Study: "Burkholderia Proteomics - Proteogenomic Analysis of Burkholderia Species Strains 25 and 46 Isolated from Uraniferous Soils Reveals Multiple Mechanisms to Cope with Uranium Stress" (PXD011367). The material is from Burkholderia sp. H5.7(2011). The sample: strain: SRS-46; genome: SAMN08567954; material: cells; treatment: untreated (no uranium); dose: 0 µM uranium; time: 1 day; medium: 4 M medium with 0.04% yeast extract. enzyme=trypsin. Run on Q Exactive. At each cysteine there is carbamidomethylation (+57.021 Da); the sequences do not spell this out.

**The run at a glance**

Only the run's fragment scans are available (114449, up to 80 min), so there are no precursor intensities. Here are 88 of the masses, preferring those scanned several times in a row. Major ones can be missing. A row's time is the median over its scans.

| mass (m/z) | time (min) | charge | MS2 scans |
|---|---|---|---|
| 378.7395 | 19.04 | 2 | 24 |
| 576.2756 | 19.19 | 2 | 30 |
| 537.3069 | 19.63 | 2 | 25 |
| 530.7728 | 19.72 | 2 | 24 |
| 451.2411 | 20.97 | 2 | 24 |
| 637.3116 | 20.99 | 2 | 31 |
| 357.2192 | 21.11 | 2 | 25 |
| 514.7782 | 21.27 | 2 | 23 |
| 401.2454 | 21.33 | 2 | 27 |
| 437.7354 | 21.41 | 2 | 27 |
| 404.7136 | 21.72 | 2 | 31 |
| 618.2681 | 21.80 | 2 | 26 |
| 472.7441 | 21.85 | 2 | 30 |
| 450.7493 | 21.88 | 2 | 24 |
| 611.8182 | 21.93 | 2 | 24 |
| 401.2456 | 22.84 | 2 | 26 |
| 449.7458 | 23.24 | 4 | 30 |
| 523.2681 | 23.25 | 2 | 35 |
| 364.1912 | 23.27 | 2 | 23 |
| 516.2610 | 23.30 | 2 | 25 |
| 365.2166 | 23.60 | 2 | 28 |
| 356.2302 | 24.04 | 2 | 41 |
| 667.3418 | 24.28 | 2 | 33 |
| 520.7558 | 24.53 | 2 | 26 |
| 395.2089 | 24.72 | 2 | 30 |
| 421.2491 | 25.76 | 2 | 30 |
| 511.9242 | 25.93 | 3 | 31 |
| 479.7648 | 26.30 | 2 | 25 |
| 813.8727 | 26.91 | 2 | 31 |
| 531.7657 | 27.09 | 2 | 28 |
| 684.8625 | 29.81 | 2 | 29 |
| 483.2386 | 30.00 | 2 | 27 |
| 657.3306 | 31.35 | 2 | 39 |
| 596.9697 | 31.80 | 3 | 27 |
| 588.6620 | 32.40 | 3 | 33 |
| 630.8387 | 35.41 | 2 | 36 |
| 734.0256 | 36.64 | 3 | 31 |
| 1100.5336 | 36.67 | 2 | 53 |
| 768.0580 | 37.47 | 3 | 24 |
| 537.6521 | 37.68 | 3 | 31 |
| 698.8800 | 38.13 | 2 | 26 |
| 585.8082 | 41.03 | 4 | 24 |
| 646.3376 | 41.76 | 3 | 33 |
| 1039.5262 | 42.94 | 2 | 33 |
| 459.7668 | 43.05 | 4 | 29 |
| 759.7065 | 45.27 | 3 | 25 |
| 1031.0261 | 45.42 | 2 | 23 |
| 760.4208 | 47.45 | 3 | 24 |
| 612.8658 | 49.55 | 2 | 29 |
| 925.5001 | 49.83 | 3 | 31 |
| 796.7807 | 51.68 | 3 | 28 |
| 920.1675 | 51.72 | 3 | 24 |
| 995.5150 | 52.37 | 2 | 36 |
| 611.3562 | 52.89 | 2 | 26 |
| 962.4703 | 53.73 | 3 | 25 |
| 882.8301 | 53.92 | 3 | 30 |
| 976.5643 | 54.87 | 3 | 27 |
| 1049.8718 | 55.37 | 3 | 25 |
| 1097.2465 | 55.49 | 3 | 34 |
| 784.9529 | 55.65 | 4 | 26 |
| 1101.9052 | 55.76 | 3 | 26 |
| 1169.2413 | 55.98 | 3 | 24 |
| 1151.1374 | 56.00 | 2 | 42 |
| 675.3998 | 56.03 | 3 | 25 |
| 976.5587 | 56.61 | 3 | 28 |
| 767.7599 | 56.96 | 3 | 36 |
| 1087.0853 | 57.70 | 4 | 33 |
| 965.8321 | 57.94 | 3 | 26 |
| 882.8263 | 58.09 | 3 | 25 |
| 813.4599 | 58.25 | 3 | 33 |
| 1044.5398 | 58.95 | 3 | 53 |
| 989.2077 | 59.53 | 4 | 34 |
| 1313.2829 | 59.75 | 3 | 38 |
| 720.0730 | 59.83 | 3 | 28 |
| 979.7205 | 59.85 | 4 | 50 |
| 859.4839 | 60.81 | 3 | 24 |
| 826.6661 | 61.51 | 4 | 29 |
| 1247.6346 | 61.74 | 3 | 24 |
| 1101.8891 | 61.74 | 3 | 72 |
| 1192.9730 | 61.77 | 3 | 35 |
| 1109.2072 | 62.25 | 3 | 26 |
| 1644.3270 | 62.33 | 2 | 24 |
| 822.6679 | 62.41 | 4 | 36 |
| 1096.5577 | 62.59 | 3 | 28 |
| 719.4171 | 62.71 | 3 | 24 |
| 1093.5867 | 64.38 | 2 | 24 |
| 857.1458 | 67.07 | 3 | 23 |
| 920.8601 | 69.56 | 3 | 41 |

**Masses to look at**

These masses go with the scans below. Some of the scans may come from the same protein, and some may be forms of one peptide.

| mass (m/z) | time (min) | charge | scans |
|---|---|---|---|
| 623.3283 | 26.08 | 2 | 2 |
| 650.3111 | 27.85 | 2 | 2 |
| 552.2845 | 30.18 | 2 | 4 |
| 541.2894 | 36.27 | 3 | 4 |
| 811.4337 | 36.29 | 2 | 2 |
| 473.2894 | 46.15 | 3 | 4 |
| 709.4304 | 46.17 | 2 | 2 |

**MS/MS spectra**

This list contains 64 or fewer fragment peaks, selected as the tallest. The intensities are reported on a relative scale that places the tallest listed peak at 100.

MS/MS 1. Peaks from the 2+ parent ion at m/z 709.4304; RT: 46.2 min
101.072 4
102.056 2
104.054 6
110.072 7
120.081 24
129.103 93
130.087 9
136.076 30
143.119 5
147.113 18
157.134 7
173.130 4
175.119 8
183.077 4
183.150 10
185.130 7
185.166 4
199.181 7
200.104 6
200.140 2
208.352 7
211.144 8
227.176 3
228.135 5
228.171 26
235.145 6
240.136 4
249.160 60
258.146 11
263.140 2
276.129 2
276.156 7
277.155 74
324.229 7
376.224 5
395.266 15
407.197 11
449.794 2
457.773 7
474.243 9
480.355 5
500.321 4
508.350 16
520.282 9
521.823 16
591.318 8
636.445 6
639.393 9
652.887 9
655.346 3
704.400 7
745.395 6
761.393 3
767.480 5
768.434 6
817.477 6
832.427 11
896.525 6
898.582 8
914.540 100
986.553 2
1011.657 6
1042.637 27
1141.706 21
ID: IYVKPLLALMEK [99%]
Matched peaks: y8+ 914.540 | y1-H2O+ 129.103 | b2+ 277.155 | a2+ 249.160 | Y immonium 136.076 | y9+ 1042.637 | int(VK) 228.171 | y10+ 1141.706 | y1+ 147.113 | y9++ 521.823 | int(PLLAL) 508.350 | int(PLLA) 395.266 | y2-H2O+ 258.146 | y3+ 407.197 | int(PL-CO) 183.150 | int(PLLALM) 639.393 | y11++ 652.887 | y4+ 520.282 | y1-NH3+ 130.087 | b8+ 898.582 | y5+ 591.318 | int(PL) 211.144 | int(PLL) 324.229 | int(LA-CO) 157.134 | int(LA) 185.130 | y8++ 457.773 | int(LL-CO) 199.181 | y6+ 704.400 | y2+ 276.156 | y8-H2O+ 896.525 | b9+ 1011.657 | M immonium 104.054 | int(YV-CO) 235.145 | b3+ 376.224 | int(LL) 227.176 | E immonium 102.056 | b8++ 449.794 | int(YV) 263.140

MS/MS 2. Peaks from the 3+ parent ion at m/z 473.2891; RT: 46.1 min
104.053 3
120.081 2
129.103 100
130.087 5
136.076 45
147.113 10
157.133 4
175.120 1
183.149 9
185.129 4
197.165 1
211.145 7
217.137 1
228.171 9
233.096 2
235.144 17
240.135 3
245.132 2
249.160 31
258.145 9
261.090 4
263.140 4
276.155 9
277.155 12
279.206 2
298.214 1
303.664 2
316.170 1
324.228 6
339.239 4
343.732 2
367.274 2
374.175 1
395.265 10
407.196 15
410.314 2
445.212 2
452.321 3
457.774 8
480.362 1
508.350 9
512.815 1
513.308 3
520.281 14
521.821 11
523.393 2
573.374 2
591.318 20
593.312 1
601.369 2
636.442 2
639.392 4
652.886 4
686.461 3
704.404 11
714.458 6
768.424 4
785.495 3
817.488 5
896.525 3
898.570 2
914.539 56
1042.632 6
The same neutral mass as scan 1, in a different charge state and at about the same time. Shared peaks include scan 1's y4+, y5+, y6+, y8+, y8++, y9+, y9++ and y11++.
ID: IYVKPLLALMEK [99%]
Matched peaks: y1-H2O+ 129.103 | y8+ 914.539 | Y immonium 136.076 | a2+ 249.160 | y5+ 591.318 | int(YV-CO) 235.144 | y3+ 407.196 | y4+ 520.281 | b2+ 277.155 | y6+ 704.404 | y9++ 521.821 | y1+ 147.113 | int(PLLA) 395.265 | int(PL-CO) 183.149 | y2-H2O+ 258.145 | y2+ 276.155 | int(VK) 228.171 | int(PLLAL) 508.350 | y8++ 457.774 | int(PL) 211.145 | int(PLL) 324.228 | b6+ 714.458 | y9+ 1042.632 | y1-NH3+ 130.087 | y7+ 817.488 | int(LA-CO) 157.133 | int(PLLALM) 639.392 | y11++ 652.886 | int(YV) 263.140 | int(LA) 185.129 | int(KPL) 339.239 | int(ME) 261.090 | y9-NH3++ 513.308 | int(KPLL) 452.321 | M immonium 104.053 | y8-H2O+ 896.525 | a6+ 686.461 | a5+ 573.374 | b8+ 898.570 | b5+ 601.369 | int(LM) 245.132 | int(ALME) 445.212 | int(ME-CO) 233.096 | int(LLA) 298.214 | int(LME) 374.175 | int(ALM) 316.170 | y9-H2O++ 512.815 | int(LM-CO) 217.137

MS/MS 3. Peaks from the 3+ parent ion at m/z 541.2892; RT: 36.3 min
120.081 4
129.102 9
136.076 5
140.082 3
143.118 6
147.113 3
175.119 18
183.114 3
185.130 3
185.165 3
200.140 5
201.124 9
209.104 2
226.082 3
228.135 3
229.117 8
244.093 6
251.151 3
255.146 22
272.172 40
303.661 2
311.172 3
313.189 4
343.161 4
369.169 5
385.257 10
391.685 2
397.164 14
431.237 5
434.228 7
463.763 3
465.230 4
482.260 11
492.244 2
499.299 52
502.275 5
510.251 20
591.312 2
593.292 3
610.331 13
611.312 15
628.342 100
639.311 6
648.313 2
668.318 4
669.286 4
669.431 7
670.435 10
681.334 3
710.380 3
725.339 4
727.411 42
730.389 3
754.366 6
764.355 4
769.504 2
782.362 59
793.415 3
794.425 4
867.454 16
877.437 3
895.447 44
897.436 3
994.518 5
ID: GMAHITGGGLVENIPR [99%]
Matched peaks: y5+ 628.342 | b9+ 782.362 | y4+ 499.299 | b10+ 895.447 | y6+ 727.411 | y2+ 272.172 | y2-NH3+ 255.146 | b5+ 510.251 | y1+ 175.119 | a10+ 867.454 | y5-NH3+ 611.312 | b4+ 397.164 | y5-H2O+ 610.331 | y3+ 385.257 | int(VE-CO) 201.124 | int(VE) 229.117 | int(EN) 244.093 | a9+ 754.366 | int(NI-CO) 200.140 | a4+ 369.169 | b11+ 994.518 | b9-H2O+ 764.355 | int(VEN) 343.161 | b7+ 668.318 | b8+ 725.339 | int(EN-H2O) 226.082 | y6-NH3+ 710.380 | b6-H2O+ 593.292 | b10-H2O+ 877.437 | int(HI) 251.151 | int(NI) 228.135 | int(AH) 209.104 | b9++ 391.685 | b5-H2O+ 492.244

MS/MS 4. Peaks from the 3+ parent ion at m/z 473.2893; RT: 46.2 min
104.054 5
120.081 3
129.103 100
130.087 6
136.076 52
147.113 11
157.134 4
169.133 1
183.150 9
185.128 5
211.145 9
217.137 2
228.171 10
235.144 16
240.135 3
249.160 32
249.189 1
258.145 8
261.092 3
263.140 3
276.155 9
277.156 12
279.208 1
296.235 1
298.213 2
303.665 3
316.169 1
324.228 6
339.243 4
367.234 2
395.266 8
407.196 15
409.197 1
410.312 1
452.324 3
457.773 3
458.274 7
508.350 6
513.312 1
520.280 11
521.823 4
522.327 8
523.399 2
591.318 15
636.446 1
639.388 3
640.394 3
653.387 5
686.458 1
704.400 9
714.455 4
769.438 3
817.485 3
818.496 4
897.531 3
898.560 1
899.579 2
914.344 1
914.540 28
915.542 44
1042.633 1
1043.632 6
Same neutral mass as scan 1, at another charge and at about the same time. Shared peaks include that scan's y3+, y4+, y5+, y6+, y8+, y8++, y9+ and y9++.
ID: IYVKPLLALMEK [99%]
Matched peaks: y1-H2O+ 129.103 | Y immonium 136.076 | a2+ 249.160 | y8+ 914.540 | int(YV-CO) 235.144 | y5+ 591.318 | y3+ 407.196 | b2+ 277.156 | y1+ 147.113 | y4+ 520.280 | int(VK) 228.171 | int(PL-CO) 183.150 | int(PL) 211.145 | y6+ 704.400 | y2+ 276.155 | int(PLLA) 395.266 | y2-H2O+ 258.145 | y1-NH3+ 130.087 | int(PLL) 324.228 | int(PLLAL) 508.350 | int(LA) 185.128 | M immonium 104.054 | b6+ 714.455 | int(LA-CO) 157.134 | y9++ 521.823 | int(YV) 263.140 | int(KPLL) 452.324 | y8++ 457.773 | y7+ 817.485 | int(ME) 261.092 | int(PLLALM) 639.388 | int(LLA) 298.213 | y9+ 1042.633 | int(ALM) 316.169 | y9-NH3++ 513.312 | a6+ 686.458

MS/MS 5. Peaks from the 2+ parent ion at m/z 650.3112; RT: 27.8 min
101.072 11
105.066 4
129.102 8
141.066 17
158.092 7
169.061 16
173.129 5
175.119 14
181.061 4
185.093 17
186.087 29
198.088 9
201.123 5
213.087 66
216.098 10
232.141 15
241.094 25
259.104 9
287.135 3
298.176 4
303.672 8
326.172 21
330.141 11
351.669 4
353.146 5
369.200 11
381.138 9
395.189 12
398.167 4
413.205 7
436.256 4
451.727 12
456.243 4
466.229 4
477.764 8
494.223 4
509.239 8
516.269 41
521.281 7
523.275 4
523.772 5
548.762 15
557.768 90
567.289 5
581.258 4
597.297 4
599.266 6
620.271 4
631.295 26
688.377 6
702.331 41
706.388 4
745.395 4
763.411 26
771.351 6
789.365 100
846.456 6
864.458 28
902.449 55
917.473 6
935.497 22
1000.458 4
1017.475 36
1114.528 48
ID: ANPDLSADFHGR [99%]
Matched peaks: y7+ 789.365 | y10++ 557.768 | int(PD) 213.087 | y8+ 902.449 | y10+ 1114.528 | y6+ 702.331 | y4+ 516.269 | y9+ 1017.475 | b2+ 186.087 | y5+ 631.295 | int(PDL) 326.172 | int(PD-CO) 185.093 | b2-NH3+ 169.061 | y10-H2O++ 548.762 | y2+ 232.141 | y1+ 175.119 | y8++ 451.727 | y7++ 395.189 | y3+ 369.200 | b4-NH3+ 381.138 | y9++ 509.239 | int(PDLS) 413.205 | a2+ 158.092 | y7-H2O+ 771.351 | int(PDLSAD) 599.266 | int(LS) 201.123 | int(LS-CO) 173.129 | b4+ 398.167 | b6-NH3+ 581.258 | b5-NH3+ 494.223 | y6++ 351.669 | y9-NH3+ 1000.458

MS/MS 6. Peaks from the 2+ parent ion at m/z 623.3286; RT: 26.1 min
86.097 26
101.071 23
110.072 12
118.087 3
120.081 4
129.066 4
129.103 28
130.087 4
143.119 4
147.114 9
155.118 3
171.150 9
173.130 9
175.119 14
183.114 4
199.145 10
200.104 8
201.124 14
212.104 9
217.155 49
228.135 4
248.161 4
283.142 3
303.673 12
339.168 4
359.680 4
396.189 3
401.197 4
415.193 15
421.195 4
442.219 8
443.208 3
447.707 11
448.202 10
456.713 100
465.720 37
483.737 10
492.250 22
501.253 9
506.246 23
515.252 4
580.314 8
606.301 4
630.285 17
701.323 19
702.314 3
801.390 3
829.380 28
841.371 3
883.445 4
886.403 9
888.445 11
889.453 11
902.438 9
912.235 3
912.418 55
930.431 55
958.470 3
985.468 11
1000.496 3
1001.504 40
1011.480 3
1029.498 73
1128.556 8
ID: ASREGEAQTVVV [99%]
Matched peaks: b9-H2O++ 456.713 | b10+ 1029.498 | b9+ 930.431 | b9-H2O+ 912.418 | y2+ 217.155 | a10+ 1001.504 | b9++ 465.720 | b8+ 829.380 | Q immonium 101.071 | b10-H2O++ 506.246 | b7+ 701.323 | b6+ 630.285 | b8++ 415.193 | int(TV) 201.124 | y2-H2O+ 199.145 | a9+ 902.438 | int(TV-CO) 173.130 | b11+ 1128.556 | int(AQ) 200.104 | b10++ 515.252 | int(TV-H2O) 183.114 | a8+ 801.390 | y1+ 118.087 | b10-H2O+ 1011.480

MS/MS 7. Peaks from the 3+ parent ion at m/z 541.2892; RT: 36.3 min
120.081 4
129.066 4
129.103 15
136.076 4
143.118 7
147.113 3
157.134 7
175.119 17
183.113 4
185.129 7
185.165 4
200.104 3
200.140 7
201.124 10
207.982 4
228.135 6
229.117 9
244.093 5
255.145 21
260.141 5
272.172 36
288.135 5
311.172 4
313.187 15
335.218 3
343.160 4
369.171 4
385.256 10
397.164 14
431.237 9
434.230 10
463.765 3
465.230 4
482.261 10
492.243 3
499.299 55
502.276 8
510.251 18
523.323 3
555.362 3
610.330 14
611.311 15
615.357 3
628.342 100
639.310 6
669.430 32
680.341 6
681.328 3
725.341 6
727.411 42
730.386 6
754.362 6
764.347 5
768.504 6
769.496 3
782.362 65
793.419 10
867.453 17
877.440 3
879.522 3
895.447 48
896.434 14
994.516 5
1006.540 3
The same precursor as scan 3 and at about the same time. Recurring here: that scan's b10+, b11+, y1+, y2+, y3+, y4+, y5+ and y6+.
ID: GMAHITGGGLVENIPR [99%]
Matched peaks: y5+ 628.342 | b9+ 782.362 | y4+ 499.299 | b10+ 895.447 | y6+ 727.411 | y2+ 272.172 | y2-NH3+ 255.145 | b5+ 510.251 | y1+ 175.119 | a10+ 867.453 | y5-NH3+ 611.311 | b4+ 397.164 | y5-H2O+ 610.330 | int(VE-CO) 201.124 | y3+ 385.256 | int(VE) 229.117 | int(NI-CO) 200.140 | int(NI) 228.135 | b8+ 725.341 | b9-H2O+ 764.347 | int(EN) 244.093 | b11+ 994.516 | int(VEN) 343.160 | a4+ 369.171 | b5-H2O+ 492.243 | b10-H2O+ 877.440

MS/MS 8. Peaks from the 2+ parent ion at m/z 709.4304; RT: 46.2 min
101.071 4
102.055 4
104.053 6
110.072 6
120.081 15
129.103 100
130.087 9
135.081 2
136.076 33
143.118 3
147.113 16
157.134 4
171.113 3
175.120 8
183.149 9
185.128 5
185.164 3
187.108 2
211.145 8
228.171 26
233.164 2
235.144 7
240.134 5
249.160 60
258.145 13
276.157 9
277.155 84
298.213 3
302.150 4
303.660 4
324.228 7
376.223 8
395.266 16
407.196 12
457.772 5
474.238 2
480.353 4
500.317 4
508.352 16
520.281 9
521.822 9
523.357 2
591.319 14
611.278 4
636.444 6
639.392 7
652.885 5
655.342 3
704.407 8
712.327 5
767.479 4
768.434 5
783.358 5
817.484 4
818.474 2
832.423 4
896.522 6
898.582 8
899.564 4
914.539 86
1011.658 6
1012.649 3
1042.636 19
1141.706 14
Same precursor as scan 1 and at about the same time. The peaks in common include that scan's y5+, y6+, y8+, y8++, y9+, y9++, y10+ and y11++.
ID: IYVKPLLALMEK [99%]
Matched peaks: y1-H2O+ 129.103 | y8+ 914.539 | b2+ 277.155 | a2+ 249.160 | Y immonium 136.076 | int(VK) 228.171 | y9+ 1042.636 | int(PLLAL) 508.352 | int(PLLA) 395.266 | y1+ 147.113 | y5+ 591.319 | y10+ 1141.706 | y2-H2O+ 258.145 | y3+ 407.196 | y2+ 276.157 | y9++ 521.822 | y1-NH3+ 130.087 | y4+ 520.281 | int(PL-CO) 183.149 | b3+ 376.223 | y6+ 704.407 | b8+ 898.582 | int(PL) 211.145 | int(PLLALM) 639.392 | int(PLL) 324.228 | M immonium 104.053 | y8-H2O+ 896.522 | b9+ 1011.658 | int(LA) 185.128 | y8++ 457.772 | y11++ 652.885 | int(LA-CO) 157.134 | E immonium 102.055 | y7+ 817.484 | int(LLA) 298.213

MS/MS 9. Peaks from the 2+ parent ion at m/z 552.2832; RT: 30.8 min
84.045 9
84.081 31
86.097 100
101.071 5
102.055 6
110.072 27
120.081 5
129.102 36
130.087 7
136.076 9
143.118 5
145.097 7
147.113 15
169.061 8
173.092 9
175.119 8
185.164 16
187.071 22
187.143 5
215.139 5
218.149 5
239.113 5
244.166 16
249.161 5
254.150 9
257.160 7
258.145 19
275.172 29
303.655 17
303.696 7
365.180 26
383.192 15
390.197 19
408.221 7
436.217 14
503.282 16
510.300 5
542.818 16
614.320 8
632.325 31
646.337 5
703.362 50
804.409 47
ID: EGLTAELDQK [99%]
Matched peaks: L/I immonium 86.097 | y6+ 703.362 | y7+ 804.409 | y1-H2O+ 129.102 | y5+ 632.325 | K-NH3 immonium 84.081 | y2+ 275.172 | b2+ 187.071 | y2-NH3+ 258.145 | y3+ 390.197 | y4+ 503.282 | b4-H2O+ 383.192 | y1+ 147.113 | int(TA) 173.092 | E-H2O immonium 84.045 | y5-H2O+ 614.320 | b2-H2O+ 169.061 | int(TA-CO) 145.097 | y2-H2O+ 257.160 | y1-NH3+ 130.087 | a1+ 102.055 | Q immonium 101.071 | int(LT) 215.139 | int(LT-CO) 187.143

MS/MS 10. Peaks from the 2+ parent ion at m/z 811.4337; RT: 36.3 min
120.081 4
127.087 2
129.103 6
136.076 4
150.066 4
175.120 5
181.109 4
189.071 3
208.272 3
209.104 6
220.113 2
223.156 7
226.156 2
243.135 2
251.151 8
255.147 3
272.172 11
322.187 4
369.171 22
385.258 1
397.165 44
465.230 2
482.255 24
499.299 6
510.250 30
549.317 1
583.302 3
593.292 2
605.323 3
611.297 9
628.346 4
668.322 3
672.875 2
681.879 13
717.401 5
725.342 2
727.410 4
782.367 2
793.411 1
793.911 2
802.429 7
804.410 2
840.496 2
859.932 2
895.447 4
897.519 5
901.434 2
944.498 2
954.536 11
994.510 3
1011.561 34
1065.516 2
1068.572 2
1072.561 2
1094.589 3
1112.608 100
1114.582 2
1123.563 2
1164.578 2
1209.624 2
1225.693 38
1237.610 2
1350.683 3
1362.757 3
The same neutral mass as scan 3, at another charge and at about the same time. Shared peaks include scan 3's b10+, b11+, y1+, y2+, y3+, y4+, y5+ and y6+.
ID: GMAHITGGGLVENIPR [99%]
Matched peaks: y11+ 1112.608 | b4+ 397.165 | y12+ 1225.693 | y10+ 1011.561 | b5+ 510.250 | a5+ 482.255 | a4+ 369.171 | y13++ 681.879 | y2+ 272.172 | y9+ 954.536 | b6+ 611.297 | int(HI) 251.151 | precursor-H2O++ 802.429 | int(HI-CO) 223.156 | int(AH) 209.104 | y4+ 499.299 | y8+ 897.519 | y1+ 175.120 | y14++ 717.401 | int(AH-CO) 181.109 | y5+ 628.346 | y6+ 727.410 | int(AHI) 322.187 | b10+ 895.447 | y13+ 1362.757 | y2-NH3+ 255.147 | b2+ 189.071 | b7+ 668.322 | y11-H2O+ 1094.589 | b11+ 994.510 | b14+ 1350.683 | a6+ 583.302 | b8+ 725.342 | y7+ 840.496 | b12+ 1123.563 | b6-H2O+ 593.292 | b9+ 782.367 | b13+ 1237.610 | y13-H2O++ 672.875 | y3+ 385.258

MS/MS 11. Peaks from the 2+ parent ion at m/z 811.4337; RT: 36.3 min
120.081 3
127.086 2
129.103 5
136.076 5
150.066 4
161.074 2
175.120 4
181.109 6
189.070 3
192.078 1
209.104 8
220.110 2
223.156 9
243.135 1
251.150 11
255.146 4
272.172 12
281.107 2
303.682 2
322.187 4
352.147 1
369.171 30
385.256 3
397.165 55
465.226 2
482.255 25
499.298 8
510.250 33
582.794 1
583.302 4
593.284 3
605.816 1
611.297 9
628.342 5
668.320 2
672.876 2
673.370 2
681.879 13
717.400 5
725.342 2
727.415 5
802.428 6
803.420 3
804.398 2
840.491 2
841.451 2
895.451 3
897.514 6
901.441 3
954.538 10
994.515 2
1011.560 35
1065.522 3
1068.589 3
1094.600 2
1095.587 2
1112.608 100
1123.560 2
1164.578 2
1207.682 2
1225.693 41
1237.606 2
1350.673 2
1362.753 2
The same precursor as scan 10 and at about the same time. The peaks in common include that scan's y8+, y9+, y10+, y11+, y12+, y13+, y13++ and y14++.
ID: GMAHITGGGLVENIPR [99%]
Matched peaks: y11+ 1112.608 | b4+ 397.165 | y12+ 1225.693 | y10+ 1011.560 | b5+ 510.250 | a4+ 369.171 | a5+ 482.255 | y13++ 681.879 | y2+ 272.172 | int(HI) 251.150 | y9+ 954.538 | b6+ 611.297 | int(HI-CO) 223.156 | int(AH) 209.104 | y4+ 499.298 | int(AH-CO) 181.109 | y8+ 897.514 | precursor-H2O++ 802.428 | y5+ 628.342 | y14++ 717.400 | y6+ 727.415 | y2-NH3+ 255.146 | y1+ 175.120 | int(AHI) 322.187 | a6+ 583.302 | b10+ 895.451 | b6-H2O+ 593.284 | b2+ 189.070 | y3+ 385.256 | b7+ 668.320 | y11-NH3+ 1095.587 | b11+ 994.515 | y7+ 840.491 | y13-NH3++ 673.370 | y13-H2O++ 672.876 | y11-H2O+ 1094.600 | b12+ 1123.560 | y13+ 1362.753 | b8+ 725.342 | a2+ 161.074 | b13+ 1237.606 | y12-H2O+ 1207.682

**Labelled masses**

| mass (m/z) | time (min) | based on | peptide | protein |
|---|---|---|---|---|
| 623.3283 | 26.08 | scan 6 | ASREGEAQTVVV | purM |
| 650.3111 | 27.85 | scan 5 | ANPDLSADFHGR | purM |
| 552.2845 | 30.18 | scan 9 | EGLTAELDQK | purM |
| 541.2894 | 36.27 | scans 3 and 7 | GMAHITGGGLVENIPR | purM |
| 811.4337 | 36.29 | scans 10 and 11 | GMAHITGGGLVENIPR | purM |
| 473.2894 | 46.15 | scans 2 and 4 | IYVKPLLALMEK | purM |
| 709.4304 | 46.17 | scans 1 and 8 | IYVKPLLALMEK | purM |

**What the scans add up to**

- Scans 1, 2, 3, 4, 5, 6, 7, 8, 9, 10 and 11: 5 peptides of Phosphoribosylformylglycinamidine cyclo-ligase (purM, A0A118HJD7, Burkholderia ubonensis). These scans cover residues 210-221, 233-244, 249-264, 268-277 and 340-351 of its 351 residues.